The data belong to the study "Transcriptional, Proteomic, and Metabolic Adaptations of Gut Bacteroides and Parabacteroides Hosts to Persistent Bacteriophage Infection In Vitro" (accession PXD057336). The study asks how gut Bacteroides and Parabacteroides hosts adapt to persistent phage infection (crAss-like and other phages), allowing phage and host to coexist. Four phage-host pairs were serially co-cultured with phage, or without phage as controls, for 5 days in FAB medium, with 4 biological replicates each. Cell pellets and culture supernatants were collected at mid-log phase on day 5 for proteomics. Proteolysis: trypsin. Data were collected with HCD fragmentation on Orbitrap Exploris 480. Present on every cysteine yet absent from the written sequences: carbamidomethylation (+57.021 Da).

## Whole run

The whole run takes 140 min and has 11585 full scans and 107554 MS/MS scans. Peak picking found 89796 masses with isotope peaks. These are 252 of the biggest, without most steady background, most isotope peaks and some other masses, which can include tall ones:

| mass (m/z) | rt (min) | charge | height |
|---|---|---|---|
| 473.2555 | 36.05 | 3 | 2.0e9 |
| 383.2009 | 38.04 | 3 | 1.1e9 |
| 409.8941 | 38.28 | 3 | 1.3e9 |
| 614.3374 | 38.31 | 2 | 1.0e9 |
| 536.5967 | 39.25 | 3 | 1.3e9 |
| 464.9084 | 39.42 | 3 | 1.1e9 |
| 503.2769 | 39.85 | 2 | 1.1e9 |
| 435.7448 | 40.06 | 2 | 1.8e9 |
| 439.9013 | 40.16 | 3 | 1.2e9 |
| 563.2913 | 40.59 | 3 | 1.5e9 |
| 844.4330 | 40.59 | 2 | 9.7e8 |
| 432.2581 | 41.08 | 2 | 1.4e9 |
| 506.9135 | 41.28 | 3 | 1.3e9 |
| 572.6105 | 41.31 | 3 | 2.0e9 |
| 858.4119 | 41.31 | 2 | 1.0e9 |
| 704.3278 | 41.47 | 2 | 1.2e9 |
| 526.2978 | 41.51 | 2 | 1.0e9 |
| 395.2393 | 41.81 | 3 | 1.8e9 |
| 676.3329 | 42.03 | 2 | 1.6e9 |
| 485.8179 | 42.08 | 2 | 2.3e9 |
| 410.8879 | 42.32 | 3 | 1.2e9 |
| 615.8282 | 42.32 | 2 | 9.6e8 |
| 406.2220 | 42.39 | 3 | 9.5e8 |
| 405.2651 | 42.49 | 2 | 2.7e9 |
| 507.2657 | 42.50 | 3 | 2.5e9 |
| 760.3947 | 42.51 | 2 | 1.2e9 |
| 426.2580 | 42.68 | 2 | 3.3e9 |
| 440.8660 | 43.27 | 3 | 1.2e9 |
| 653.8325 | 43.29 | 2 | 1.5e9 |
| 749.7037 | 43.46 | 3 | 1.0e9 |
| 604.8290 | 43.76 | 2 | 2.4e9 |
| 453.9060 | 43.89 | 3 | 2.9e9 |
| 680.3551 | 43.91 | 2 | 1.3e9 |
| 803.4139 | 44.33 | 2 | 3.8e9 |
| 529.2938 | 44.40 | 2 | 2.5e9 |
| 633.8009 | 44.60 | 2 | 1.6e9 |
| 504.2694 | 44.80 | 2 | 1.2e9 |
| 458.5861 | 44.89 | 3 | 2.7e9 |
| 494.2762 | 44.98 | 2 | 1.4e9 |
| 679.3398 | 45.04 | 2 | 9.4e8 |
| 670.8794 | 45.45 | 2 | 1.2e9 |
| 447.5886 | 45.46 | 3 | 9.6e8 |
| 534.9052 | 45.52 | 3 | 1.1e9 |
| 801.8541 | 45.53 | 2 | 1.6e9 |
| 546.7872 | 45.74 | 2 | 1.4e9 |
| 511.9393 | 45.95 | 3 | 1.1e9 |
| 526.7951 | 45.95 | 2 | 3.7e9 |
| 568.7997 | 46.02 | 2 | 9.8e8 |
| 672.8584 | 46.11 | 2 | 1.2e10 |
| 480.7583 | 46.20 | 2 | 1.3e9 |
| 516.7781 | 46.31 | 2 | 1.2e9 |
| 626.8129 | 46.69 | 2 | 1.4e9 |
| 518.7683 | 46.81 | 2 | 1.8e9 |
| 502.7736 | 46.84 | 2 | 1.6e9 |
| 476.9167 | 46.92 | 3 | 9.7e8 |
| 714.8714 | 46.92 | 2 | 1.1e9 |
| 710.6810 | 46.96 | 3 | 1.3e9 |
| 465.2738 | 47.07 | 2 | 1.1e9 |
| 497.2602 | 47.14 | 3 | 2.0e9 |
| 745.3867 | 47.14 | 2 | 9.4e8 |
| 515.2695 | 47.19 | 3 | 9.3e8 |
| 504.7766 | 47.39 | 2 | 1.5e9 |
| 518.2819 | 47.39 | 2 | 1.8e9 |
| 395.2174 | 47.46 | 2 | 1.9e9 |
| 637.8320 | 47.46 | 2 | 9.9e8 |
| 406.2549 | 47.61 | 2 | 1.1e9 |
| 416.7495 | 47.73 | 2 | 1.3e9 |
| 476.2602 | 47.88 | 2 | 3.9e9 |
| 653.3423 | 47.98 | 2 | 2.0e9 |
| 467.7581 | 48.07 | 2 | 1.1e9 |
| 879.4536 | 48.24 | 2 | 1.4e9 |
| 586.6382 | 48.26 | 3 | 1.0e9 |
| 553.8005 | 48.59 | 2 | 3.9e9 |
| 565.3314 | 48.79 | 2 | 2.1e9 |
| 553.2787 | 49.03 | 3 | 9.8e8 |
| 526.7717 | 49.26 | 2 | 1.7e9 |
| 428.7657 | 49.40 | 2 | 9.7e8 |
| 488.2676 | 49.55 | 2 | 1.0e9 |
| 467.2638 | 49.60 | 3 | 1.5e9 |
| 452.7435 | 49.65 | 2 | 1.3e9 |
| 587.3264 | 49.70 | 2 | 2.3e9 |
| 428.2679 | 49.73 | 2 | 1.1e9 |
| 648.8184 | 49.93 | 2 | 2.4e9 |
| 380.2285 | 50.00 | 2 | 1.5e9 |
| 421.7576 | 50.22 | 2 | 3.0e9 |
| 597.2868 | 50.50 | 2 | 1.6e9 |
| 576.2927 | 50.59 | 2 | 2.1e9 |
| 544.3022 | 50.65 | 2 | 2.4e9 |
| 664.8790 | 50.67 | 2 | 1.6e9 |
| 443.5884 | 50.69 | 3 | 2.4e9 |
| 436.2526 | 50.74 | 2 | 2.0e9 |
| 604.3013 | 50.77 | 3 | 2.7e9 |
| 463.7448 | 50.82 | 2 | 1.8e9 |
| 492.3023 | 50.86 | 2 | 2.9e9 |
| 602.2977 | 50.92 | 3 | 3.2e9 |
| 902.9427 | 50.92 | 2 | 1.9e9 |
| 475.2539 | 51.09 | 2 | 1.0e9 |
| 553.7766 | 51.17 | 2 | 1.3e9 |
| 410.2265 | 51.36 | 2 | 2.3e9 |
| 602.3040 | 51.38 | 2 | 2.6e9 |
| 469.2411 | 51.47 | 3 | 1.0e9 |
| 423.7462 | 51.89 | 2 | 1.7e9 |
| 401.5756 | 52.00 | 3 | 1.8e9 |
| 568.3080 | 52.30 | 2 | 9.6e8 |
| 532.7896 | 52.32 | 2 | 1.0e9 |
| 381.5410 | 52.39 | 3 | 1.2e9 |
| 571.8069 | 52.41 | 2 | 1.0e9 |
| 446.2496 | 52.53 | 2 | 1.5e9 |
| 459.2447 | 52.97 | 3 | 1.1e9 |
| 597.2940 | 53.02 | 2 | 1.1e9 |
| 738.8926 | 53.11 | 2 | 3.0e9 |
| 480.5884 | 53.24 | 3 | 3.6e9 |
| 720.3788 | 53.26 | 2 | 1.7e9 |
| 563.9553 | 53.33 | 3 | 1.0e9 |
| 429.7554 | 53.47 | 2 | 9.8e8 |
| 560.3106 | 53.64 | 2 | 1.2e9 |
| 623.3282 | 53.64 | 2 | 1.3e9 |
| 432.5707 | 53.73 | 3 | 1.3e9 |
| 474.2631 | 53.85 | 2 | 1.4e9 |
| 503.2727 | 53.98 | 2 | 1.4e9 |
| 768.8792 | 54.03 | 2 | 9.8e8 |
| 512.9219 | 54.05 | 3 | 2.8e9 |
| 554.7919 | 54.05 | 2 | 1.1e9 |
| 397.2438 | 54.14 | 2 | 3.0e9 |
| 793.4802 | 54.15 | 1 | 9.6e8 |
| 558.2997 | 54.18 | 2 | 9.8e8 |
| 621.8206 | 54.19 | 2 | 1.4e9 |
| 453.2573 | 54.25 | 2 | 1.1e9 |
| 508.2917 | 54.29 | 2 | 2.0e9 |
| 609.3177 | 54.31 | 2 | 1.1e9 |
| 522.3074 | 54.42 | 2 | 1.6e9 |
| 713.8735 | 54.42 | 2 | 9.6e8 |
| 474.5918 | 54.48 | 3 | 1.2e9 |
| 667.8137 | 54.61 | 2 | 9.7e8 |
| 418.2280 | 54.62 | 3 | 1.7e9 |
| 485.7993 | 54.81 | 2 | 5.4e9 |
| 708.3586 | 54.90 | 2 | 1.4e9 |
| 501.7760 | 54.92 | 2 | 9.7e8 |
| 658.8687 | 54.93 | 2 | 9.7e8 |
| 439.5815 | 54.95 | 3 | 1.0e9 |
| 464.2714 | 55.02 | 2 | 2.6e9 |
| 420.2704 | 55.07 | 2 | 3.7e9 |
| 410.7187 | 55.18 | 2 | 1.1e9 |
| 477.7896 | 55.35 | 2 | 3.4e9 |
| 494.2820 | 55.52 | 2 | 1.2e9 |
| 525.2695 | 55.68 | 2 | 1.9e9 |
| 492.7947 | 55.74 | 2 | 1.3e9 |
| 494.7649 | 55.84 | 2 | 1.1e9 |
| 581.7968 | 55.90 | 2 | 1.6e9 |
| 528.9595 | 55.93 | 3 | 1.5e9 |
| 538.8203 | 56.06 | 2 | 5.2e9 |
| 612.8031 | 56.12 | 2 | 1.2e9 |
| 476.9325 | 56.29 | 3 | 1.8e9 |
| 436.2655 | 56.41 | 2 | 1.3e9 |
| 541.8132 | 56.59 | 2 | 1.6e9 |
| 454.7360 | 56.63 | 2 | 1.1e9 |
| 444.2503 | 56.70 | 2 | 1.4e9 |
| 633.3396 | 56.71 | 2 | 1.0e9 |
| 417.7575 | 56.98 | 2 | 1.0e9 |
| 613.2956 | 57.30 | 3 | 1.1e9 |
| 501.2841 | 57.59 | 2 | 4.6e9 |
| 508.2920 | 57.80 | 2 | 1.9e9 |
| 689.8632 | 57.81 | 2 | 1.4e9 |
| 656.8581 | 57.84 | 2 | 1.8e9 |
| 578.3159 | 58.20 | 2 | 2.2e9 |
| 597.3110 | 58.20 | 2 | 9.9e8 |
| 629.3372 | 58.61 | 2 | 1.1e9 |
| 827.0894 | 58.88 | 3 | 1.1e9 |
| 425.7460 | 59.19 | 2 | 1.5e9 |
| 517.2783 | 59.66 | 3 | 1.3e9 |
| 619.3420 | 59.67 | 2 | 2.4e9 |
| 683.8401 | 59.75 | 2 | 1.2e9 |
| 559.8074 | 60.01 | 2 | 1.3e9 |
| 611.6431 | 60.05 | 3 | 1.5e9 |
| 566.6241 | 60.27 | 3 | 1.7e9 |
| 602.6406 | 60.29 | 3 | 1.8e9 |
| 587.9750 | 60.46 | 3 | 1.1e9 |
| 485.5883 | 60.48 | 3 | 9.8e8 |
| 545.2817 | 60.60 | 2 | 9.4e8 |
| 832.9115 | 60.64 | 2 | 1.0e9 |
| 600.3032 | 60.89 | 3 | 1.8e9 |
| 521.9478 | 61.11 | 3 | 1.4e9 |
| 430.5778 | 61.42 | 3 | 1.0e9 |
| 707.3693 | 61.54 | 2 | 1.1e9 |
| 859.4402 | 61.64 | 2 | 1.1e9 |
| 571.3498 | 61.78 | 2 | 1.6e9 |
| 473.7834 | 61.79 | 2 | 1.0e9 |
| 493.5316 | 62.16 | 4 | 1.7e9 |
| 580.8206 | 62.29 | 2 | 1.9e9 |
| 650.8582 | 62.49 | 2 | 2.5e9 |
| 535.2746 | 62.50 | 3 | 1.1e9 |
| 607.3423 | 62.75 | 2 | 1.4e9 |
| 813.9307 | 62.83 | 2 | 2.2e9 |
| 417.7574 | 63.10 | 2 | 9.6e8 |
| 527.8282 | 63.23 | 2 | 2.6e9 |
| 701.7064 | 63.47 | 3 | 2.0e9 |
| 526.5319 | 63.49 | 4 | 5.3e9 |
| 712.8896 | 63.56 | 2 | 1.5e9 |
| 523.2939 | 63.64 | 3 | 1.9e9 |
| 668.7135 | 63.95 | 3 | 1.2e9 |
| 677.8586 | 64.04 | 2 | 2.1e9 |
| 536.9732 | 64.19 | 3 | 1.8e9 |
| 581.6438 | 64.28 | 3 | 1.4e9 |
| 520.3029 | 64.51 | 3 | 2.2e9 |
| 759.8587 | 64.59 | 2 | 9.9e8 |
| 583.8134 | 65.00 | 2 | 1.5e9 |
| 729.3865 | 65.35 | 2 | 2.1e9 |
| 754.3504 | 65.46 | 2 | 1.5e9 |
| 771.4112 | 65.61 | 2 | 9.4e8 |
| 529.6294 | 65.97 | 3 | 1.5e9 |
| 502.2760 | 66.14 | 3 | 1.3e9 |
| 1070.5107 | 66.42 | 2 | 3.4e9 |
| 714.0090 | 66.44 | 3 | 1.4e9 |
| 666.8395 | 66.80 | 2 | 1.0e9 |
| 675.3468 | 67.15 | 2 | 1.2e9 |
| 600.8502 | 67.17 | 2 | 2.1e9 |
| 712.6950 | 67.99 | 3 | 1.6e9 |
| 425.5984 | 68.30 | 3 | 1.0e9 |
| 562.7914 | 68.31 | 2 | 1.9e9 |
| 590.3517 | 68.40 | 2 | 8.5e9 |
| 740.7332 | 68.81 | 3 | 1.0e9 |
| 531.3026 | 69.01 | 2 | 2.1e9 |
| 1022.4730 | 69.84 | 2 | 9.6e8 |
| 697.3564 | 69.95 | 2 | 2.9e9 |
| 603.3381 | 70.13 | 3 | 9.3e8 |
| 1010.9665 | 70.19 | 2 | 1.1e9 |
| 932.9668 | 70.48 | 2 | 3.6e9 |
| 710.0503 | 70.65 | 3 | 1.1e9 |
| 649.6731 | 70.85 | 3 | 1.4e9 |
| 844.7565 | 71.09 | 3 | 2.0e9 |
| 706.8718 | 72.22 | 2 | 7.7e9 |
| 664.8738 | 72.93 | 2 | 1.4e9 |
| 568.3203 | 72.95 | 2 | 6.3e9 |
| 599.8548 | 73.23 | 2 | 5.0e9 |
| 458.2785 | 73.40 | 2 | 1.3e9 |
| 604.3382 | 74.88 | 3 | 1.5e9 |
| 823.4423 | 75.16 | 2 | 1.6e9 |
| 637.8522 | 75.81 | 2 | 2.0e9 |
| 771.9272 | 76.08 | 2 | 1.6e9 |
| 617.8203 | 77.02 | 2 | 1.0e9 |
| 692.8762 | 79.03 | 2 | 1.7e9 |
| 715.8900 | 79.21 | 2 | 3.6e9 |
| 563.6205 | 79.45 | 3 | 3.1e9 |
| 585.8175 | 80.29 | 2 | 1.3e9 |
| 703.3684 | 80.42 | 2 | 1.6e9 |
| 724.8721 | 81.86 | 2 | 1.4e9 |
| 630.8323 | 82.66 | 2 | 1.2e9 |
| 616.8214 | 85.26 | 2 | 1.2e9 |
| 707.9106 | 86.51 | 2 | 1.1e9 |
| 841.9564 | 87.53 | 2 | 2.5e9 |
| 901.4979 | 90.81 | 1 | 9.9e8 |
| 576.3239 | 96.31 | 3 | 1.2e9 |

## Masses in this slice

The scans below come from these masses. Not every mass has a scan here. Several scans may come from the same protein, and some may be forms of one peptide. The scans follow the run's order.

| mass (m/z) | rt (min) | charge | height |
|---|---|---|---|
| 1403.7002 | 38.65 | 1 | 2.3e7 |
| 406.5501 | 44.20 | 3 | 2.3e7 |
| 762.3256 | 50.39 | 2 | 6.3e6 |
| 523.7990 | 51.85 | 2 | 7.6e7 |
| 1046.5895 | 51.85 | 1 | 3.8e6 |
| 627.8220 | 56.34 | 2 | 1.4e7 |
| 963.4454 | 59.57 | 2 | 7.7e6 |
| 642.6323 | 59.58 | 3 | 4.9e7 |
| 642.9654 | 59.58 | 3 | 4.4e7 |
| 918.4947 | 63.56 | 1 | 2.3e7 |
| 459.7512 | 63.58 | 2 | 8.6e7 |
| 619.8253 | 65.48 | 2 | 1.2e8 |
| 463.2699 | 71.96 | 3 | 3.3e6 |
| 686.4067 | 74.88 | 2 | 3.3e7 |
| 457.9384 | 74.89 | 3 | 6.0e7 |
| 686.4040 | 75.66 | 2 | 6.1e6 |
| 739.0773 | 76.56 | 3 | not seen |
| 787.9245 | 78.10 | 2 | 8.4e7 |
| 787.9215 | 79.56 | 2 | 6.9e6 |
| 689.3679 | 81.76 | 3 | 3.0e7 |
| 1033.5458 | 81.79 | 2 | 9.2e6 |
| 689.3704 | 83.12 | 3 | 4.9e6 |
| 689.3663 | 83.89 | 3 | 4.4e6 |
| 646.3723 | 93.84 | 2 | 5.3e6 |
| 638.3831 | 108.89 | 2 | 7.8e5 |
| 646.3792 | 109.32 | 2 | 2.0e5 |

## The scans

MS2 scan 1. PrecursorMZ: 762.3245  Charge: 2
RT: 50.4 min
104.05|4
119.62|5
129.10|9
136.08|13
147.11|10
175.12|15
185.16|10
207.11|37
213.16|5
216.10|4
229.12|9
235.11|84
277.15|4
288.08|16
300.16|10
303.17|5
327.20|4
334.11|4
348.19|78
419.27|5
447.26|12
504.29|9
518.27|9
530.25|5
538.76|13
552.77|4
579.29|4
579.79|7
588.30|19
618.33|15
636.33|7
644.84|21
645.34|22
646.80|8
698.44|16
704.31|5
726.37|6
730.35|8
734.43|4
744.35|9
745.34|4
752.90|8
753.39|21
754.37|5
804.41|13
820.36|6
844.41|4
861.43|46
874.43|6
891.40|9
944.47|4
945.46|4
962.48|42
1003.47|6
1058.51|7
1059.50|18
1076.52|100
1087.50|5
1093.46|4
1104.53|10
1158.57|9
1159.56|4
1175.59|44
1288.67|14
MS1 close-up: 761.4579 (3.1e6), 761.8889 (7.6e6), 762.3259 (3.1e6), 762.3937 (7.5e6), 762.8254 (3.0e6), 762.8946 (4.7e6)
Proposed peptides:
* IDAM[+15.9949]DAANEMNNAK [fair]
* IDAMDAANEM[+15.9949]NNAK [speculative]
Same sequence; the site is what is uncertain.
Protein: 2-oxoglutarate ferredoxin oxidoreductase subunit gamma (DWX27_06265, A0A3E4ILH9, Bacteroides intestinalis)
Fragment annotation, taking the likeliest candidate: 147.11 (y1); 300.16 (b3); 129.10 (y1-H2O); 891.40 (y8); 229.12 (b2); 820.36 (y7); 104.05 (M immonium)
Probable co-eluting peptide: AYLVNTGWNGSGKR [z=2] - 175.12 (y1); 235.11 (b2); 348.19 (b3); 447.26 (b4); 504.29 (y5); 618.33 (y6); 804.41 (y7); 861.43 (y8); 962.48 (y9); 1076.52 (y10); 1175.59 (y11); 1288.67 (y12)

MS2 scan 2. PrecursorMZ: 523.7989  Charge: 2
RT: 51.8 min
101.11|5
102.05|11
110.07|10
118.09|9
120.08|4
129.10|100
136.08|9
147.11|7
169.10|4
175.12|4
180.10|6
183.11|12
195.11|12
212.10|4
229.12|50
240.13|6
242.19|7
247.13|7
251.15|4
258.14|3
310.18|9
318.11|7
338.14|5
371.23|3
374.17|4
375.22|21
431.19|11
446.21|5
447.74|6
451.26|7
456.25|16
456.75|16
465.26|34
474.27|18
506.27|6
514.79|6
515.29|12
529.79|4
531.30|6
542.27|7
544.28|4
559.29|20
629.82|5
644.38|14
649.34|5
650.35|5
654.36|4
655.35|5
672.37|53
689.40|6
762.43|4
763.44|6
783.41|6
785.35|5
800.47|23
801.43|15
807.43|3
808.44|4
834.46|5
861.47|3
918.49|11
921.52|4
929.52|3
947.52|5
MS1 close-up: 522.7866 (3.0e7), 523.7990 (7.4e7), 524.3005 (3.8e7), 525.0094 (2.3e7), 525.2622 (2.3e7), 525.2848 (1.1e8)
Proposed peptides:
* KGMELIKEV [firm]
Protein: 2-oxoglutarate ferredoxin oxidoreductase subunit gamma (DWX27_06265, A0A3E4ILH9, Bacteroides intestinalis)
Fragment annotation: 672.37 (b6); 229.12 (y2-H2O); 465.26 (b8++); 800.47 (b7); 375.22 (y3); 559.29 (b5); 456.75 (b8-NH3++); 456.25 (b8-H2O++); 644.38 (a6); 515.29 (precursor-NH3++); 918.49 (y8); 431.19 (internal GMEL); 102.05 (E immonium); 118.09 (y1); 247.13 (y2); 542.27 (b5-NH3); 242.19 (internal IK); 318.11 (internal GME); 240.13 (internal KE-H2O); 514.79 (precursor-H2O++); 531.30 (a5); 446.21 (b4); 101.11 (a1); 655.35 (b6-NH3); 169.10 (b2-NH3); 654.36 (b6-H2O); 374.17 (internal MEL); 929.52 (b8); 258.14 (internal KE); 861.47 (y7)

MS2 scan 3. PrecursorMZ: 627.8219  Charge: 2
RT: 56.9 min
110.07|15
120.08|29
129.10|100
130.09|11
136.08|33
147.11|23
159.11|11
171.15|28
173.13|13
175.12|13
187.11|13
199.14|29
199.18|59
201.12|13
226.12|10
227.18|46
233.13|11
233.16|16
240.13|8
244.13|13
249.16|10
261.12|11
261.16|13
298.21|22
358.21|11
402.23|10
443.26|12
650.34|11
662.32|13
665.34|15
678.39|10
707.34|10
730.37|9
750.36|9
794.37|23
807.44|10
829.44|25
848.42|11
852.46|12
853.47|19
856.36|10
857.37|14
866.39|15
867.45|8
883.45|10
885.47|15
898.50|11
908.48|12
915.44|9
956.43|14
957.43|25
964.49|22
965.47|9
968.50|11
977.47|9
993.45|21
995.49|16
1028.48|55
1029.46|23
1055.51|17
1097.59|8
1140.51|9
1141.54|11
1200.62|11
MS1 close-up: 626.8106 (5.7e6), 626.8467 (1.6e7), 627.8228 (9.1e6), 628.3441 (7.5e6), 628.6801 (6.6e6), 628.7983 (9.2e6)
Proposed peptides:
* ILAYSGLM[+15.9949]ENK [firm]
Protein: 2-oxoglutarate ferredoxin oxidoreductase subunit gamma (DWX27_06265, A0A3E4ILH9, Bacteroides intestinalis)
Fragment annotation: 129.10 (y1-H2O); 199.18 (a2); 1028.48 (y9); 227.18 (b2); 136.08 (Y immonium); 957.43 (y8); 147.11 (y1); 794.37 (y7); 298.21 (b3); 261.16 (y2); 244.13 (y2-NH3); 130.09 (y1-NH3); 707.34 (y6); 730.37 (y7-CH4SO)

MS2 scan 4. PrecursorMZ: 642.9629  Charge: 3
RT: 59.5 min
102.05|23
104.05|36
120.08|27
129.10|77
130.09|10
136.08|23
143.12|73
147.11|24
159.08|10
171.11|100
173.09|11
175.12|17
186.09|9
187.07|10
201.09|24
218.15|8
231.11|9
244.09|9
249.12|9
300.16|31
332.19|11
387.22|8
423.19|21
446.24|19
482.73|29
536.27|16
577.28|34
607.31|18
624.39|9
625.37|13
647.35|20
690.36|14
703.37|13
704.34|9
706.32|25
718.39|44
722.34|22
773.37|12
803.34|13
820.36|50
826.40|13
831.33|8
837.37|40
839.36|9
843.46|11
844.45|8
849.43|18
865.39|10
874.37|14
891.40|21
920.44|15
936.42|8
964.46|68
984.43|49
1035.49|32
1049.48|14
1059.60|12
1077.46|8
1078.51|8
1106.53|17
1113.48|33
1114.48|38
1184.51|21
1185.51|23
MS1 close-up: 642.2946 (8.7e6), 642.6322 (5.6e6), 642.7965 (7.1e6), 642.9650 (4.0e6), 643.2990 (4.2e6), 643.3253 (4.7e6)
Proposed peptides:
* VYRIDAMDAANEMNNAK as its M+1 isotope [firm]
Protein: 2-oxoglutarate ferredoxin oxidoreductase subunit gamma (DWX27_06265, A0A3E4ILH9, Bacteroides intestinalis)
Fragment annotation: 129.10 (y1-H2O); 964.46 (b8); 820.36 (y7); 718.39 (b6); 104.05 (M immonium); 577.28 (y5); 1035.49 (b9); 300.16 (internal IDA); 482.73 (b8++); 706.32 (y6); 147.11 (y1); 136.08 (Y immonium); 102.05 (E immonium); 891.40 (y8); 647.35 (b5); 446.24 (y4); 849.43 (b7); 1106.53 (b10); 874.37 (y8-NH3); 332.19 (y3); 130.09 (y1-NH3); 218.15 (y2); 1077.46 (y10)

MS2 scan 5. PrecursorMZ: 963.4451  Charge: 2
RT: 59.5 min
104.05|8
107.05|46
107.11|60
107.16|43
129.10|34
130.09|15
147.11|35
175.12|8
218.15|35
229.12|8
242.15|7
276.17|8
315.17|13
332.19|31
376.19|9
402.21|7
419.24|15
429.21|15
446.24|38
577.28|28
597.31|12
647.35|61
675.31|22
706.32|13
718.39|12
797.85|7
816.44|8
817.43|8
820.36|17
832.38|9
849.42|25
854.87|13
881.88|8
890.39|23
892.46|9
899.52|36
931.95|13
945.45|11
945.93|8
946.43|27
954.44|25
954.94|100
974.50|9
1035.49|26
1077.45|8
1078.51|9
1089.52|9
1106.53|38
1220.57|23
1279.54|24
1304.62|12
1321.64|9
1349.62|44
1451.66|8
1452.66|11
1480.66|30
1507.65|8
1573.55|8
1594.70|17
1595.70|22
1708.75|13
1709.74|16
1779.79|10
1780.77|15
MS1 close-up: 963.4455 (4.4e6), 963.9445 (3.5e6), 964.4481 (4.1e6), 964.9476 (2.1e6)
Proposed peptides:
* VYRIDAMDAANEMNNAK [firm]
Protein: 2-oxoglutarate ferredoxin oxidoreductase subunit gamma (DWX27_06265, A0A3E4ILH9, Bacteroides intestinalis)
Fragment annotation: 954.94 (precursor-NH3++); 647.35 (b5); 1349.62 (b12); 446.24 (y4); 1106.53 (b10); 147.11 (y1); 218.15 (y2); 129.10 (y1-H2O); 332.19 (y3); 1480.66 (b13); 577.28 (y5); 1035.49 (b9); 849.42 (b7); 954.44 (precursor-H2O++); 1279.54 (y12); 890.39 (b16++); 1220.57 (b11); 675.31 (b12++); 1595.70 (b14 isotope); 820.36 (y7); 1594.70 (b14); 419.24 (b3); 130.09 (y1-NH3); 429.21 (y4-NH3); 315.17 (y3-NH3); 706.32 (y6); 854.87 (b15++); 718.39 (b6); 1452.66 (a13); 1779.79 (b16); 832.38 (y15++); 1077.45 (y10); 104.05 (M immonium); 881.88 (b16-NH3++); 229.12 (internal ID); 1507.65 (y14); 797.85 (b14++); 402.21 (b3-NH3)

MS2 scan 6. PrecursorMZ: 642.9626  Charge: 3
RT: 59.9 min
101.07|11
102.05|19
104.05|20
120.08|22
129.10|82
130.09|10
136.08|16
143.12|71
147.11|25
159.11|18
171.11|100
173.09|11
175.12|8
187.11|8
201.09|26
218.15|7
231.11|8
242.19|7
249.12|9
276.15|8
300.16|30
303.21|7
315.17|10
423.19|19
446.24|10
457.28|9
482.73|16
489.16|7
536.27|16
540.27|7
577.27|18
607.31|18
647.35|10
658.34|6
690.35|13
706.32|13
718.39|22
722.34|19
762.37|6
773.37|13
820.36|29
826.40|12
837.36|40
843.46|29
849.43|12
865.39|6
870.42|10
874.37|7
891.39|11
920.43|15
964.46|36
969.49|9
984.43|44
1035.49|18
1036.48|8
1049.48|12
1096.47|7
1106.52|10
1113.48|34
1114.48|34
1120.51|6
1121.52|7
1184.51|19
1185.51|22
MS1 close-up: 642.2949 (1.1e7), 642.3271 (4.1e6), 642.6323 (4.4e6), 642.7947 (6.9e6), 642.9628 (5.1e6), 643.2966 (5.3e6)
Proposed peptides:
* VYRIDAMDAANEMNNAK as its M+1 isotope [firm]
Protein: 2-oxoglutarate ferredoxin oxidoreductase subunit gamma (DWX27_06265, A0A3E4ILH9, Bacteroides intestinalis)
Fragment annotation: 129.10 (y1-H2O); 964.46 (b8); 300.16 (internal IDA); 820.36 (y7); 147.11 (y1); 718.39 (b6); 104.05 (M immonium); 102.05 (E immonium); 577.27 (y5); 1035.49 (b9); 136.08 (Y immonium); 482.73 (b8++); 706.32 (y6); 849.43 (b7); 891.39 (y8); 315.17 (y3-NH3); 647.35 (b5); 446.24 (y4); 1106.52 (b10); 130.09 (y1-NH3); 218.15 (y2); 874.37 (y8-NH3)

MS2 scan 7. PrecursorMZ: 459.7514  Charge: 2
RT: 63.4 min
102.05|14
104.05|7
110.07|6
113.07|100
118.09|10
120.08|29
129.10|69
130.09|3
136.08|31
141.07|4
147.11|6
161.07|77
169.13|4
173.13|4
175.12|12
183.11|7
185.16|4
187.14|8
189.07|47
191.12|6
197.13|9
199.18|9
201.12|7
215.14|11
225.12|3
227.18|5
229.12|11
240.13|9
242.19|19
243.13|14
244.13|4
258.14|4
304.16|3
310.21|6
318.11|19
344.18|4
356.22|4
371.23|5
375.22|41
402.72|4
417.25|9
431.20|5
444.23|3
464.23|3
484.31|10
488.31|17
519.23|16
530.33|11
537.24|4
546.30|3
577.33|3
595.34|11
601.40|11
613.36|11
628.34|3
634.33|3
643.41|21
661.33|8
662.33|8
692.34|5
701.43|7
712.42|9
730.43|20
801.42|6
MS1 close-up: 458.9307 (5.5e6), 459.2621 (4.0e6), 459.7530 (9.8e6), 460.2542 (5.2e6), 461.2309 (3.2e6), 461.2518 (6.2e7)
Relative to scan 2, this peptide measures about 128.10 Da lighter. Shared peaks include scan 2's y1 and y3. Moved by the same mass: that scan's b4 to 318.11 (b3 here), b5 to 431.20 (b4 here), b8 to 801.42 (b7 here).
Proposed peptides:
* GMELIKEV [firm]
Protein: 2-oxoglutarate ferredoxin oxidoreductase subunit gamma (DWX27_06265, A0A3E4ILH9, Bacteroides intestinalis)
Fragment annotation: 161.07 (a2); 189.07 (b2); 375.22 (y3); 730.43 (y6); 318.11 (b3); 488.31 (y4); 102.05 (E immonium); 601.40 (y5); 229.12 (y2-H2O); 484.31 (internal ELIK); 118.09 (y1); 712.42 (y6-H2O); 104.05 (M immonium); 801.42 (b7); 371.23 (internal IKE); 431.20 (b4); 356.22 (internal ELI)
Probable co-eluting peptide: EVGHNPVLLLER [z=3] - 175.12 (y1); 304.16 (y2); 417.25 (y3); 530.33 (y4); 537.24 (b5); 643.41 (y5)

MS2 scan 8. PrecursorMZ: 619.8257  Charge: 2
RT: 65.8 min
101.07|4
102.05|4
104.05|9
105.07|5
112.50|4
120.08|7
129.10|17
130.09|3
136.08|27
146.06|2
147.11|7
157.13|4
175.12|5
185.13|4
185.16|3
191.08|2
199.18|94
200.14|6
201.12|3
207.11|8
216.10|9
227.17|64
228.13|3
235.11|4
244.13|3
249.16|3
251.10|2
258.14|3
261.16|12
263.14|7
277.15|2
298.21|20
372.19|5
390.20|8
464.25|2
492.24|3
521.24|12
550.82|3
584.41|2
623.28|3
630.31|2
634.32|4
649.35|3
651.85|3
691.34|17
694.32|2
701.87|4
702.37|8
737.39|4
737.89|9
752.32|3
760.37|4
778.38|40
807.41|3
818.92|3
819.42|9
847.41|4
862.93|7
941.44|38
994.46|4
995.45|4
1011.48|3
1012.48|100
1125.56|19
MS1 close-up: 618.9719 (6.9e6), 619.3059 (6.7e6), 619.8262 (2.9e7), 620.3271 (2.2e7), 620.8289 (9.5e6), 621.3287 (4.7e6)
Against scan 3, the neutral mass is about 15.99 Da lighter. The peaks in common include that scan's b2, b3, y1 and y2. Shifted by that mass: scan 3's y6 to 691.34, y7 to 778.38, y8 to 941.44, y9 to 1012.48.
Proposed peptides:
* ILAYSGLMENK [firm]
Protein: 2-oxoglutarate ferredoxin oxidoreductase subunit gamma (DWX27_06265, A0A3E4ILH9, Bacteroides intestinalis)
Fragment annotation: 1012.48 (y9); 199.18 (a2); 227.17 (b2); 778.38 (y7); 941.44 (y8); 136.08 (Y immonium); 298.21 (b3); 1125.56 (y10); 691.34 (y6); 129.10 (y1-H2O); 521.24 (y4); 261.16 (y2); 104.05 (M immonium); 207.11 (internal AY-CO); 390.20 (y3); 147.11 (y1); 372.19 (y3-H2O); 185.13 (internal LA); 157.13 (internal LA-CO); 995.45 (y9-NH3); 235.11 (internal AY); 994.46 (y9-H2O); 634.32 (y5); 102.05 (E immonium); 760.37 (y7-H2O); 258.14 (internal SGL); 130.09 (y1-NH3); 244.13 (y2-NH3); 251.10 (internal YS)

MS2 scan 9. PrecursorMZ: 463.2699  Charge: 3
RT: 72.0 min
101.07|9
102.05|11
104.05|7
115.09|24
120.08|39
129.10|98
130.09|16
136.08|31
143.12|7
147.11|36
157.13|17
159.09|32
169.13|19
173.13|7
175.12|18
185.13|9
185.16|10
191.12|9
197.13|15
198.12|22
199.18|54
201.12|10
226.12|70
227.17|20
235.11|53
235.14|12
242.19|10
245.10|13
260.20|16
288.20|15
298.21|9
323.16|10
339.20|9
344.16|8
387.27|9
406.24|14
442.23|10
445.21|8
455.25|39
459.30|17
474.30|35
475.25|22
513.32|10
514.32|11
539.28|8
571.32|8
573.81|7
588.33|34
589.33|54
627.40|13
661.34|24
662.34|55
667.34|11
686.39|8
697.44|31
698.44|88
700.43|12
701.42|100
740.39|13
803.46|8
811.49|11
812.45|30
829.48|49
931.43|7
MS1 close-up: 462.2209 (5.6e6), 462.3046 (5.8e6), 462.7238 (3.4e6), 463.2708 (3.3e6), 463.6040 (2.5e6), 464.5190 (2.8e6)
Proposed peptides:
* LKPM[+15.9949]VTLDSVLR [good]
Protein: 2-oxoglutarate ferredoxin oxidoreductase subunit gamma (DWX27_06265, A0A3E4ILH9, Bacteroides intestinalis)
Fragment annotation: 589.33 (y5); 474.30 (y4); 175.12 (y1); 288.20 (y2); 242.19 (b2); 387.27 (y3); 571.32 (y5-H2O); 803.46 (y7); 686.39 (b6); 573.81 (y10++); 104.05 (M immonium)

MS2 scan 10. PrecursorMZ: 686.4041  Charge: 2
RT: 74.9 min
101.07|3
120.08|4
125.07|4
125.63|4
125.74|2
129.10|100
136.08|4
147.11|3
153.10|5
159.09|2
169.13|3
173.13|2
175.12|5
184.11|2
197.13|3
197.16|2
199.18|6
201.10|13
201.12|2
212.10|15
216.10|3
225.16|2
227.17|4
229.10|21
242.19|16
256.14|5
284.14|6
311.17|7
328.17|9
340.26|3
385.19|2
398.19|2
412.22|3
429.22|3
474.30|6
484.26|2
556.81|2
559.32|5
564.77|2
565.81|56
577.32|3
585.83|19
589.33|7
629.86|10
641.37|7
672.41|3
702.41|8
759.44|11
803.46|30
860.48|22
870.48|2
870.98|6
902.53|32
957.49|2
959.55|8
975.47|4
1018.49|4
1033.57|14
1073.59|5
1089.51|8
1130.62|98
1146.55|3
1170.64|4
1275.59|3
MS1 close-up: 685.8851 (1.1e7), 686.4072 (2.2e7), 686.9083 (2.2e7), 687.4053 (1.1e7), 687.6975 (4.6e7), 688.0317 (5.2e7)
Relative to scan 9, this peptide measures about 15.99 Da lighter. Recurring here: scan 9's b2, y1, y4, y5 and y7. Moved by the same mass, divided by the ion's charge: scan 9's y10++ to 565.81.
Proposed peptides:
* LKPMVTLDSVLR [firm]
Protein: 2-oxoglutarate ferredoxin oxidoreductase subunit gamma (DWX27_06265, A0A3E4ILH9, Bacteroides intestinalis)
Fragment annotation: 1130.62 (y10); 565.81 (y10++); 902.53 (y8); 803.46 (y7); 229.10 (internal PM); 242.19 (b2); 1033.57 (y9); 201.10 (internal PM-CO); 629.86 (y11++); 328.17 (internal PMV); 702.41 (y6); 589.33 (y5); 474.30 (y4); 175.12 (y1); 429.22 (internal PMVT); 556.81 (y10-H2O++); 225.16 (b2-NH3)
Probable co-eluting peptide: LSPNVTSIAEIAR [z=2] - 201.12 (b2); 412.22 (b4); 559.32 (y5); 672.41 (y6); 759.44 (y7); 860.48 (y8); 959.55 (y9); 1073.59 (y10); 1170.64 (y11)

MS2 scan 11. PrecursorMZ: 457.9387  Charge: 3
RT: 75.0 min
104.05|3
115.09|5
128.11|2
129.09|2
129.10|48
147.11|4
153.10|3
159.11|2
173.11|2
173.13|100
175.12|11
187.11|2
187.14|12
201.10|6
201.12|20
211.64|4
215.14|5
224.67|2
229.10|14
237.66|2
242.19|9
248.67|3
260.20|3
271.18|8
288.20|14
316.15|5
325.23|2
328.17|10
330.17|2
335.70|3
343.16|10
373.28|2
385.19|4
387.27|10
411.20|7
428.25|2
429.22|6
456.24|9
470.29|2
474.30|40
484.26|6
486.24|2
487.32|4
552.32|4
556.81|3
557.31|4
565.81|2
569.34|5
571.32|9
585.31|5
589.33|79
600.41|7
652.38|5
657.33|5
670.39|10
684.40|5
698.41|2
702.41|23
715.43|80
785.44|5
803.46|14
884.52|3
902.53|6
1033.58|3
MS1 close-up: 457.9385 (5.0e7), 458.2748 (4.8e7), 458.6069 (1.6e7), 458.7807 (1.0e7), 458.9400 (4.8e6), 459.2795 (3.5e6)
Same neutral mass as scan 10, in a different charge state and at about the same time. Recurring here: scan 10's b2, y1, y4, y5, y6, y7, y8 and y10++.
Proposed peptides:
* LKPMVTLDSVLR [firm]
Protein: 2-oxoglutarate ferredoxin oxidoreductase subunit gamma (DWX27_06265, A0A3E4ILH9, Bacteroides intestinalis)
Fragment annotation: 589.33 (y5); 474.30 (y4); 702.41 (y6); 288.20 (y2); 803.46 (y7); 187.14 (internal TL-CO); 175.12 (y1); 670.39 (b6); 328.17 (internal PMV); 387.27 (y3); 571.32 (y5-H2O); 242.19 (b2); 271.18 (y2-NH3); 902.53 (y8); 429.22 (internal PMVT); 652.38 (b6-H2O); 215.14 (internal TL); 684.40 (y6-H2O); 657.33 (internal PMVTLD); 552.32 (b5-NH3); 884.52 (y8-H2O); 556.81 (y10-H2O++); 335.70 (b6++); 104.05 (M immonium); 159.11 (internal SV-CO); 565.81 (y10++); 237.66 (y4++); 187.11 (internal SV); 330.17 (internal TLD)
Probable co-eluting peptide: SIDINLLK [z=2] - 147.11 (y1); 201.12 (b2); 260.20 (y2); 316.15 (b3); 373.28 (y3); 487.32 (y4); 600.41 (y5); 715.43 (y6)

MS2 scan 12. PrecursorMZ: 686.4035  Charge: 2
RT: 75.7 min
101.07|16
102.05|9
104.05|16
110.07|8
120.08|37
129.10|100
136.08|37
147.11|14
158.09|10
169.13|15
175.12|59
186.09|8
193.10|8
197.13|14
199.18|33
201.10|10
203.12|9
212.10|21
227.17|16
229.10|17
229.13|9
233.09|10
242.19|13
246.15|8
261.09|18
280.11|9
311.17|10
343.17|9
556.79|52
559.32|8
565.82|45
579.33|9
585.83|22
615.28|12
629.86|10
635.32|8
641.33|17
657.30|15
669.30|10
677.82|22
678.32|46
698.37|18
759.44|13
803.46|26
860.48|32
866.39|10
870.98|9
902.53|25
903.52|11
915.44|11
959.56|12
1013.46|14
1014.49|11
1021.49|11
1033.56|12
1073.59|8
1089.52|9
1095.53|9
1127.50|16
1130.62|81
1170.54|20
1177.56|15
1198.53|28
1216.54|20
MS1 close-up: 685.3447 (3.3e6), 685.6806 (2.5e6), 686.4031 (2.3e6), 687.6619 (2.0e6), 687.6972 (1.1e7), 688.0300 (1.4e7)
The same precursor as scan 10. Shared peaks include scan 10's b2, y1, y7, y8, y9, y10, y10++ and y11++.
Proposed peptides:
* LKPMVTLDSVLR [firm]
Protein: 2-oxoglutarate ferredoxin oxidoreductase subunit gamma (DWX27_06265, A0A3E4ILH9, Bacteroides intestinalis)
Fragment annotation: 1130.62 (y10); 175.12 (y1); 565.82 (y10++); 803.46 (y7); 902.53 (y8); 104.05 (M immonium); 242.19 (b2); 1033.56 (y9); 158.09 (y1-NH3); 629.86 (y11++)
Probable co-eluting peptide: LSPNVTSIAEIAR [z=2] - 246.15 (y2); 559.32 (y5); 860.48 (y8); 959.56 (y9); 1073.59 (y10)

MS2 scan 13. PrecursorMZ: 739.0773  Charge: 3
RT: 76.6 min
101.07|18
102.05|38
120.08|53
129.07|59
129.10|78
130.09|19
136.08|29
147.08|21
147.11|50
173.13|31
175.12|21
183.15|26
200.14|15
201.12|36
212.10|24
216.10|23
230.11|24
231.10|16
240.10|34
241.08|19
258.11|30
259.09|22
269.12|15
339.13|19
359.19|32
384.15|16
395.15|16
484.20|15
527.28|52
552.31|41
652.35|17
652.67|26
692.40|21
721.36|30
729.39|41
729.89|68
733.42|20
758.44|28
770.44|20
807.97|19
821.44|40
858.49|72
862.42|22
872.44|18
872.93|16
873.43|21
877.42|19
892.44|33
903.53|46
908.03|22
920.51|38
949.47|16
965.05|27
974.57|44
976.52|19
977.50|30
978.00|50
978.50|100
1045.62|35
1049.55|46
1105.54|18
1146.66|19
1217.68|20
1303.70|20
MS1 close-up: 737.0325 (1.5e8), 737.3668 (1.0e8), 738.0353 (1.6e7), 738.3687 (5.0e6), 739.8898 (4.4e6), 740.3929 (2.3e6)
Proposed peptides:
* GGTANVTVIVSDEKISSPILSK [good]
Protein: 2-oxoglutarate ferredoxin oxidoreductase subunit gamma (DWX27_06265, A0A3E4ILH9, Bacteroides intestinalis)
Fragment annotation: 129.10 (y1-H2O); 858.49 (y16++); 147.11 (y1); 102.05 (E immonium); 758.44 (y14++); 965.05 (y18++); 216.10 (b3); 908.03 (y17++); 1303.70 (y12); 807.97 (y15++); 130.09 (y1-NH3); 384.15 (b5-NH3); 269.12 (b4-H2O)

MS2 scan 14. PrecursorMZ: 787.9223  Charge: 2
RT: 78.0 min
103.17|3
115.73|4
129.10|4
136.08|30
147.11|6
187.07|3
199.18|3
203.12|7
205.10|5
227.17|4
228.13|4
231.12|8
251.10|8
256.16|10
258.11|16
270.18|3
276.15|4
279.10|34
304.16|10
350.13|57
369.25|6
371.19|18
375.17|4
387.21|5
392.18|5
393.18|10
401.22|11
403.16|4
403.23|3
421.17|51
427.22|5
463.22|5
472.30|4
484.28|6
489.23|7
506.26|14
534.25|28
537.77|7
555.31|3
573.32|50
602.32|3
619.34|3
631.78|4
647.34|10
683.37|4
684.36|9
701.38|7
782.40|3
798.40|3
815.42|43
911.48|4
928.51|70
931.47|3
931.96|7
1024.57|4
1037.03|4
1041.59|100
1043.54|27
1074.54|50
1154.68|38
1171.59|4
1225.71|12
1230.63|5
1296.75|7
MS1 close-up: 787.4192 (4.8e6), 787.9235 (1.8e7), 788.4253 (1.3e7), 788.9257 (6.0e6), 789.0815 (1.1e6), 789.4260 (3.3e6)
Proposed peptides:
* YDAAIILNQPSLEK [firm]
Protein: 2-oxoglutarate ferredoxin oxidoreductase subunit gamma (DWX27_06265, A0A3E4ILH9, Bacteroides intestinalis)
Fragment annotation: 1041.59 (y9); 928.51 (y8); 350.13 (b3); 421.17 (b4); 573.32 (y5); 815.42 (y7); 1154.68 (y10); 279.10 (b2); 136.08 (Y immonium); 534.25 (b5); 371.19 (internal DAAI); 258.11 (internal DAA); 506.26 (a5); 1225.71 (y11); 647.34 (b6); 256.16 (internal AAI); 393.18 (a4); 684.36 (y6-NH3); 251.10 (a2); 701.38 (y6); 1296.75 (y12); 147.11 (y1); 369.25 (internal AAII); 427.22 (internal PSLE); 228.13 (internal LN); 1024.57 (y9-NH3); 129.10 (y1-H2O); 276.15 (y2); 403.16 (b4-H2O); 911.48 (y8-NH3); 683.37 (y6-H2O); 227.17 (internal II); 798.40 (y7-NH3); 187.07 (internal DA); 199.18 (internal II-CO); 619.34 (a6); 555.31 (y5-H2O)

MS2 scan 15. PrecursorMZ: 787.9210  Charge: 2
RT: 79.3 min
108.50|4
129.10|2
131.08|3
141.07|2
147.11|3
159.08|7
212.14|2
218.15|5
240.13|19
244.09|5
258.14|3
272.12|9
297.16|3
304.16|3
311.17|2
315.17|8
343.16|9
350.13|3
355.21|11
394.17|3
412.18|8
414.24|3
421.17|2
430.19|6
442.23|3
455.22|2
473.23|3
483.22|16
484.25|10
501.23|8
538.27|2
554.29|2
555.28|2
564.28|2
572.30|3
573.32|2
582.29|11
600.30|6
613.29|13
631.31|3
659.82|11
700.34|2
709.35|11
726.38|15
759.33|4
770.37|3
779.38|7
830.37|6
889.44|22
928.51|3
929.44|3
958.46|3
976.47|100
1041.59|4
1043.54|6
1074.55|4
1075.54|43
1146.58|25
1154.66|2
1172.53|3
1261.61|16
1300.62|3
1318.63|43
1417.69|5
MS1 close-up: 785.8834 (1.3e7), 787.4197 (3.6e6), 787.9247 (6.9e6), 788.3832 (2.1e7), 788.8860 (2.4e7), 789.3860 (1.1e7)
Same precursor as scan 14. Recurring here: scan 14's b3, b4, y1, y5, y8 and y9.
Proposed peptides:
* YDAAIILNQPSLEK [good]
Protein: 2-oxoglutarate ferredoxin oxidoreductase subunit gamma (DWX27_06265, A0A3E4ILH9, Bacteroides intestinalis)
Fragment annotation: 1041.59 (y9); 928.51 (y8); 147.11 (y1); 258.14 (y2-H2O); 350.13 (b3); 129.10 (y1-H2O); 573.32 (y5); 421.17 (b4)

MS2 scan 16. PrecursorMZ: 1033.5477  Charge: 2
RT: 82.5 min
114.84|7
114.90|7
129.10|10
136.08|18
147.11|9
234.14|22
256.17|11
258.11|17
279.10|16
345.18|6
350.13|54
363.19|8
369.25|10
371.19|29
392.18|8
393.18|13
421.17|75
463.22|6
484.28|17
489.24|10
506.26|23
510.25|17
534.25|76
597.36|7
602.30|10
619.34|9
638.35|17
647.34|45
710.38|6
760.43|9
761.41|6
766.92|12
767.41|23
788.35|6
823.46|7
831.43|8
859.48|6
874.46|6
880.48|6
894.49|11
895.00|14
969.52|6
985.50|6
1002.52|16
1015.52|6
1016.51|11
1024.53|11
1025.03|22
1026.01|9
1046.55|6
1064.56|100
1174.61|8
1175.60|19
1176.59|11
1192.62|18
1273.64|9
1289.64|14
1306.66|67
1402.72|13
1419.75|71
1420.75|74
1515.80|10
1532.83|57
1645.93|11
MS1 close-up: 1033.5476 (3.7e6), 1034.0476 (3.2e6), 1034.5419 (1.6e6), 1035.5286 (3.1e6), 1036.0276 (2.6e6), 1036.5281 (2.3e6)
Against scan 14, the neutral mass is about 491.25 Da heavier. Shared peaks include scan 14's b2, b3, b4, b5, b6 and y1. Shifted by that mass: that scan's y5 to 1064.56 (y9 here), y6 to 1192.62 (y10 here), y7 to 1306.66 (y11 here), y8 to 1419.75 (y12 here), y9 to 1532.83 (y13 here).
Proposed peptides:
* YDAAIILNQPSLEKFESK [firm]
Protein: 2-oxoglutarate ferredoxin oxidoreductase subunit gamma (DWX27_06265, A0A3E4ILH9, Bacteroides intestinalis)
Fragment annotation: 1064.56 (y9); 534.25 (b5); 421.17 (b4); 1420.75 (y12 isotope); 1419.75 (y12); 1306.66 (y11); 1532.83 (y13); 350.13 (b3); 647.34 (b6); 371.19 (internal DAAI); 506.26 (a5); 1025.03 (precursor-NH3++); 234.14 (y2); 1175.60 (y10-NH3); 1192.62 (y10); 136.08 (Y immonium); 638.35 (y5); 258.11 (internal DAA); 510.25 (y4); 279.10 (b2); 1002.52 (b9); 1289.64 (y11-NH3); 895.00 (y16++ isotope); 1402.72 (y12-NH3); 393.18 (a4); 766.92 (y13++); 256.17 (internal AAI); 1645.93 (y14); 1024.53 (precursor-H2O++); 894.49 (y16++); 369.25 (internal AAII); 1515.80 (y13-NH3); 129.10 (y1-H2O); 147.11 (y1); 619.34 (a6); 363.19 (y3); 1174.61 (y10-H2O); 823.46 (y14++); 874.46 (b8); 710.38 (y12++); 345.18 (y3-H2O); 1046.55 (y9-H2O); 985.50 (b9-NH3); 880.48 (y7)

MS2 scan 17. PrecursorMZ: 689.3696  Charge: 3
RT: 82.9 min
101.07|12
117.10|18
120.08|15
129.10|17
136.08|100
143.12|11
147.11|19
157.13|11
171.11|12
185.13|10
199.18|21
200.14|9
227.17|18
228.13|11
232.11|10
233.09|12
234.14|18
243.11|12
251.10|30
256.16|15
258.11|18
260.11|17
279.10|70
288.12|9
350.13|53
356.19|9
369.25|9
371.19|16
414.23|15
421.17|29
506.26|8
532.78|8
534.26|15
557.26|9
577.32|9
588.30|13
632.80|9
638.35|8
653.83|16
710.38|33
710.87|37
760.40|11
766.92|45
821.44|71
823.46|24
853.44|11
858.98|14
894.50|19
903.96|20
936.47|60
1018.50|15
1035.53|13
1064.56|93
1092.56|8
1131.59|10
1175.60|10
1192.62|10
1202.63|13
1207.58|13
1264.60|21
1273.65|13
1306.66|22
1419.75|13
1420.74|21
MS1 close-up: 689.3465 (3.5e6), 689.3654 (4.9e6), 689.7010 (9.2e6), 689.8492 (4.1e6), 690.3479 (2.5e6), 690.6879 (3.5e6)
The same neutral mass as scan 16, at another charge and at about the same time. The peaks in common include scan 16's y9, y10, y11, y12, y12++, y13++, y14++ and y16++.
Proposed peptides:
* YDAAIILNQPSLEKFESK [good]
Protein: 2-oxoglutarate ferredoxin oxidoreductase subunit gamma (DWX27_06265, A0A3E4ILH9, Bacteroides intestinalis)
Fragment annotation: 136.08 (Y immonium); 1064.56 (y9); 279.10 (b2); 350.13 (b3); 766.92 (y13++); 710.87 (y12++ isotope); 710.38 (y12++); 251.10 (a2); 421.17 (b4); 823.46 (y14++); 1306.66 (y11); 1420.74 (y12 isotope); 199.18 (internal II-CO); 147.11 (y1); 894.50 (y16++); 227.17 (internal II); 234.14 (y2); 258.11 (internal DAA); 129.10 (y1-H2O); 653.83 (y11++); 371.19 (internal DAAI); 534.26 (b5); 120.08 (F immonium); 256.16 (internal AAI); 858.98 (y15++); 1419.75 (y12); 588.30 (y10-NH3++); 101.07 (Q immonium); 243.11 (internal NQ); 228.13 (internal LN); 157.13 (internal AI-CO); 1175.60 (y10-NH3); 185.13 (internal AI); 1192.62 (y10); 369.25 (internal AAII); 356.19 (internal LNQ); 200.14 (internal LN-CO); 506.26 (a5); 532.78 (y9++); 638.35 (y5)

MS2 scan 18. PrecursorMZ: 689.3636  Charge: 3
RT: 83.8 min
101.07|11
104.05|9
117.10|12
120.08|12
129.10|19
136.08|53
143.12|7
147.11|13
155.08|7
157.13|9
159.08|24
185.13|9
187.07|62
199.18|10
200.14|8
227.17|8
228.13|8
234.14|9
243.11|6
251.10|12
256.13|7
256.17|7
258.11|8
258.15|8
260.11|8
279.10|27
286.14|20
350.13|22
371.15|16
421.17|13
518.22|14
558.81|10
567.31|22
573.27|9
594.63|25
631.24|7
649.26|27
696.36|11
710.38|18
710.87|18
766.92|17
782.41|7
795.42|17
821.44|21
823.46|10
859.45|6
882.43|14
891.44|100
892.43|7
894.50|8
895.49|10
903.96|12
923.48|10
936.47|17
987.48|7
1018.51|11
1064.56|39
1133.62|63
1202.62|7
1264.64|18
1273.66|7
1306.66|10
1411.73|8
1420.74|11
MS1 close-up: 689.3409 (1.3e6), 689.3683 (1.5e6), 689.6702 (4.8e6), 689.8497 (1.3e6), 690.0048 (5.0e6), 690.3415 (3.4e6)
The same neutral mass as scan 16, in a different charge state. The peaks in common include scan 16's y1, y2, y9, y11, y12++, y13++, y14++ and y16++.
Proposed peptides:
* YDAAIILNQPSLEKFESK [firm]
Protein: 2-oxoglutarate ferredoxin oxidoreductase subunit gamma (DWX27_06265, A0A3E4ILH9, Bacteroides intestinalis)
Fragment annotation: 136.08 (Y immonium); 1064.56 (y9); 279.10 (b2); 350.13 (b3); 129.10 (y1-H2O); 710.87 (y12++ isotope); 710.38 (y12++); 766.92 (y13++); 147.11 (y1); 421.17 (b4); 120.08 (F immonium); 251.10 (a2); 101.07 (Q immonium); 823.46 (y14++); 1306.66 (y11); 234.14 (y2); 258.11 (internal DAA); 894.50 (y16++); 256.17 (internal AAI)
Probable co-eluting peptide: DAVPGTDFMPLQVEYKEK [z=3] - 187.07 (b2); 286.14 (b3); 567.31 (y4); 696.36 (y5); 795.42 (y6); 923.48 (y7); 1133.62 (y9); 1411.73 (y11)

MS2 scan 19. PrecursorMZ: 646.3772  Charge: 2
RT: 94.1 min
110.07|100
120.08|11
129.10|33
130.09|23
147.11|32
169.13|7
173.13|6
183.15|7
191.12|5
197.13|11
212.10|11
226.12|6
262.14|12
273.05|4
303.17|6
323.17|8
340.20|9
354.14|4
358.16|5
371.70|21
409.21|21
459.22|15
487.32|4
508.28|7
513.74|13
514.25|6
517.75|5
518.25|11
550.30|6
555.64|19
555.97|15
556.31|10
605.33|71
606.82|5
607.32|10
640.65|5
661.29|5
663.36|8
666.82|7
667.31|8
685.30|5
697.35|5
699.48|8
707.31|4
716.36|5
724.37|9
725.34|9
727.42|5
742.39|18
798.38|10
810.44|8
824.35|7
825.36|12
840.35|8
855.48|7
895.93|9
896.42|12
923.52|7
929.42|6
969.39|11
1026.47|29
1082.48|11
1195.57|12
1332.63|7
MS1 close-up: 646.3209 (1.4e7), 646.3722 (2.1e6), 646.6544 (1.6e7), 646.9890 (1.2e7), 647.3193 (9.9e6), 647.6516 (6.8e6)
Proposed peptides:
* AFNM[+15.9949]IVLGGLLK [good]
Protein: 2-oxoglutarate ferredoxin oxidoreductase subunit gamma (DWX27_06265, A0A3E4ILH9, Bacteroides intestinalis)
Fragment annotation: 129.10 (y1-H2O); 147.11 (y1); 130.09 (y1-NH3); 120.08 (F immonium); 699.48 (y7); 855.48 (b9-CH4SO); 191.12 (a2); 487.32 (y5)

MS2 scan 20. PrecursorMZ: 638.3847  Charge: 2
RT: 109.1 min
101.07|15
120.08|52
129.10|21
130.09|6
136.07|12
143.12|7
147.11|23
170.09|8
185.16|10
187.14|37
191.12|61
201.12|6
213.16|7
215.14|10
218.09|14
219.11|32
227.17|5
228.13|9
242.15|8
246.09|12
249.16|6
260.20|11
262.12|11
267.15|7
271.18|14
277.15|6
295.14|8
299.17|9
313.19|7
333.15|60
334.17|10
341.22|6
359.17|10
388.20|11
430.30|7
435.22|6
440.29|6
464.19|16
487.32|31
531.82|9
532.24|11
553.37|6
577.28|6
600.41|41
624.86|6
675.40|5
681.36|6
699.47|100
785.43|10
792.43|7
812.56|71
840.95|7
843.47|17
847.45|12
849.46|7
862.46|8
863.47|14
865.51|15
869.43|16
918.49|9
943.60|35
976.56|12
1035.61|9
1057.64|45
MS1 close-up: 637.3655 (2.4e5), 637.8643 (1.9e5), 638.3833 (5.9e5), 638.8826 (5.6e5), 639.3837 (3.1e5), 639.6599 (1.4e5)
Compared with scan 19, the neutral mass is about 15.99 Da lighter. Shared peaks include that scan's y1, y5 and y7.
Proposed peptides:
* AFNMIVLGGLLK [good]
Protein: 2-oxoglutarate ferredoxin oxidoreductase subunit gamma (DWX27_06265, A0A3E4ILH9, Bacteroides intestinalis)
Fragment annotation: 699.47 (y7); 812.56 (y8); 191.12 (a2); 333.15 (b3); 120.08 (F immonium); 1057.64 (y10); 600.41 (y6); 943.60 (y9); 219.11 (b2); 487.32 (y5); 147.11 (y1); 129.10 (y1-H2O); 464.19 (b4); 218.09 (internal NM-CO); 246.09 (internal NM); 262.12 (internal FN); 260.20 (y2); 185.16 (internal IV-CO); 359.17 (internal NMI); 228.13 (internal LGG); 430.30 (y4); 213.16 (internal IV); 130.09 (y1-NH3); 577.28 (b5); 227.17 (internal LL)

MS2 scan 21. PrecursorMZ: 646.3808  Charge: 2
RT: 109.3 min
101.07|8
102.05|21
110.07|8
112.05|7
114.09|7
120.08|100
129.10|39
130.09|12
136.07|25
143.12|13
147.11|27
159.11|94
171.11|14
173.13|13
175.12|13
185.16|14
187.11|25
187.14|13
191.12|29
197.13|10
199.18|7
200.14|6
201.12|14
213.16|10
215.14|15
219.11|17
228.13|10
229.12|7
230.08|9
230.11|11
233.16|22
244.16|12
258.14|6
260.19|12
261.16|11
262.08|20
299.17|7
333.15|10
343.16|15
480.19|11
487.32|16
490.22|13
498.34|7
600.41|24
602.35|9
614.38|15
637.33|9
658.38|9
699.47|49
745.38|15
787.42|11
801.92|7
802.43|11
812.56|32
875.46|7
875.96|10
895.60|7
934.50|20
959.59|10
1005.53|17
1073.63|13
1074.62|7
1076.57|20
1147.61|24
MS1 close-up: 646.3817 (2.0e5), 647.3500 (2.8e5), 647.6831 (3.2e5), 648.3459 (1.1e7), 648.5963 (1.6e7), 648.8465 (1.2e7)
Same precursor as scan 19, but 15 min later. Recurring here: scan 19's y1, y5 and y7.
Proposed peptides:
* AFNM[+15.9949]IVLGGLLK [good]
Protein: 2-oxoglutarate ferredoxin oxidoreductase subunit gamma (DWX27_06265, A0A3E4ILH9, Bacteroides intestinalis)
Fragment annotation: 120.08 (F immonium); 699.47 (y7); 129.10 (y1-H2O); 812.56 (y8); 191.12 (a2); 147.11 (y1); 600.41 (y6); 219.11 (b2); 487.32 (y5); 614.38 (precursor-CH4SO++); 1073.63 (y10); 130.09 (y1-NH3); 260.19 (y2); 480.19 (b4); 959.59 (y9); 333.15 (b3); 228.13 (internal LGG)
Probable co-eluting peptide: SVFLNDIAAAFEASQKPK [z=3] - 187.11 (b2); 244.16 (y2); 658.38 (y6); 787.42 (y7); 934.50 (y8); 1005.53 (y9); 1076.57 (y10); 1147.61 (y11)

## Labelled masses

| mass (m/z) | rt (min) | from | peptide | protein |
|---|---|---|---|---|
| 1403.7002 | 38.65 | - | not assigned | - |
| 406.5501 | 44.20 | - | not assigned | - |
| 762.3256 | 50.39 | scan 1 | IDAM[+15.9949]DAANEMNNAK (site uncertain) | 2-oxoglutarate ferredoxin oxidoreductase subunit gamma (A0A3E4ILH9) |
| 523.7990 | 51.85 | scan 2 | KGMELIKEV | 2-oxoglutarate ferredoxin oxidoreductase subunit gamma (A0A3E4ILH9) |
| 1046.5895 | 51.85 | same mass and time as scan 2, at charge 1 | KGMELIKEV | 2-oxoglutarate ferredoxin oxidoreductase subunit gamma (A0A3E4ILH9) |
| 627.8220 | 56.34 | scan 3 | ILAYSGLM[+15.9949]ENK | 2-oxoglutarate ferredoxin oxidoreductase subunit gamma (A0A3E4ILH9) |
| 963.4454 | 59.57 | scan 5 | VYRIDAMDAANEMNNAK | 2-oxoglutarate ferredoxin oxidoreductase subunit gamma (A0A3E4ILH9) |
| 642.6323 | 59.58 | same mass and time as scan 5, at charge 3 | VYRIDAMDAANEMNNAK | 2-oxoglutarate ferredoxin oxidoreductase subunit gamma (A0A3E4ILH9) |
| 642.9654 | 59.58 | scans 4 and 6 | VYRIDAMDAANEMNNAK as its M+1 isotope | 2-oxoglutarate ferredoxin oxidoreductase subunit gamma (A0A3E4ILH9) |
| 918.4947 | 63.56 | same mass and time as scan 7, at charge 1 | GMELIKEV | 2-oxoglutarate ferredoxin oxidoreductase subunit gamma (A0A3E4ILH9) |
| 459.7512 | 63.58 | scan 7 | GMELIKEV | 2-oxoglutarate ferredoxin oxidoreductase subunit gamma (A0A3E4ILH9) |
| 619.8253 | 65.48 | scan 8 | ILAYSGLMENK | 2-oxoglutarate ferredoxin oxidoreductase subunit gamma (A0A3E4ILH9) |
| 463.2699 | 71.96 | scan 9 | LKPM[+15.9949]VTLDSVLR | 2-oxoglutarate ferredoxin oxidoreductase subunit gamma (A0A3E4ILH9) |
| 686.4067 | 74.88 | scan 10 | LKPMVTLDSVLR | 2-oxoglutarate ferredoxin oxidoreductase subunit gamma (A0A3E4ILH9) |
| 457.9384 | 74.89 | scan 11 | LKPMVTLDSVLR | 2-oxoglutarate ferredoxin oxidoreductase subunit gamma (A0A3E4ILH9) |
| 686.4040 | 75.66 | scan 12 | LKPMVTLDSVLR | 2-oxoglutarate ferredoxin oxidoreductase subunit gamma (A0A3E4ILH9) |
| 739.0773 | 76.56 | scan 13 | GGTANVTVIVSDEKISSPILSK | 2-oxoglutarate ferredoxin oxidoreductase subunit gamma (A0A3E4ILH9) |
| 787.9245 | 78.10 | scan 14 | YDAAIILNQPSLEK | 2-oxoglutarate ferredoxin oxidoreductase subunit gamma (A0A3E4ILH9) |
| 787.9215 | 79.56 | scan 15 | YDAAIILNQPSLEK | 2-oxoglutarate ferredoxin oxidoreductase subunit gamma (A0A3E4ILH9) |
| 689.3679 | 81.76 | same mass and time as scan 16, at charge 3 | YDAAIILNQPSLEKFESK | 2-oxoglutarate ferredoxin oxidoreductase subunit gamma (A0A3E4ILH9) |
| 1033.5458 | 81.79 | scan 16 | YDAAIILNQPSLEKFESK | 2-oxoglutarate ferredoxin oxidoreductase subunit gamma (A0A3E4ILH9) |
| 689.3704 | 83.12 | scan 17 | YDAAIILNQPSLEKFESK | 2-oxoglutarate ferredoxin oxidoreductase subunit gamma (A0A3E4ILH9) |
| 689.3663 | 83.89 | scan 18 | YDAAIILNQPSLEKFESK | 2-oxoglutarate ferredoxin oxidoreductase subunit gamma (A0A3E4ILH9) |
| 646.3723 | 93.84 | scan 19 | AFNM[+15.9949]IVLGGLLK | 2-oxoglutarate ferredoxin oxidoreductase subunit gamma (A0A3E4ILH9) |
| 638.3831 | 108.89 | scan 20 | AFNMIVLGGLLK | 2-oxoglutarate ferredoxin oxidoreductase subunit gamma (A0A3E4ILH9) |
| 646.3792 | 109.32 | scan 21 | AFNM[+15.9949]IVLGGLLK | 2-oxoglutarate ferredoxin oxidoreductase subunit gamma (A0A3E4ILH9) |

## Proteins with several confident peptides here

- Scans 1, 2, 3, 4, 5, 6, 7, 8, 9, 10, 11, 12, 13, 14, 15, 16, 17, 18, 19, 20 and 21: 10 peptides of 2-oxoglutarate ferredoxin oxidoreductase subunit gamma (DWX27_06265, A0A3E4ILH9, Bacteroides intestinalis). These scans cover residues 21-31, 45-84, 109-149 and 172-180 of its 180 residues.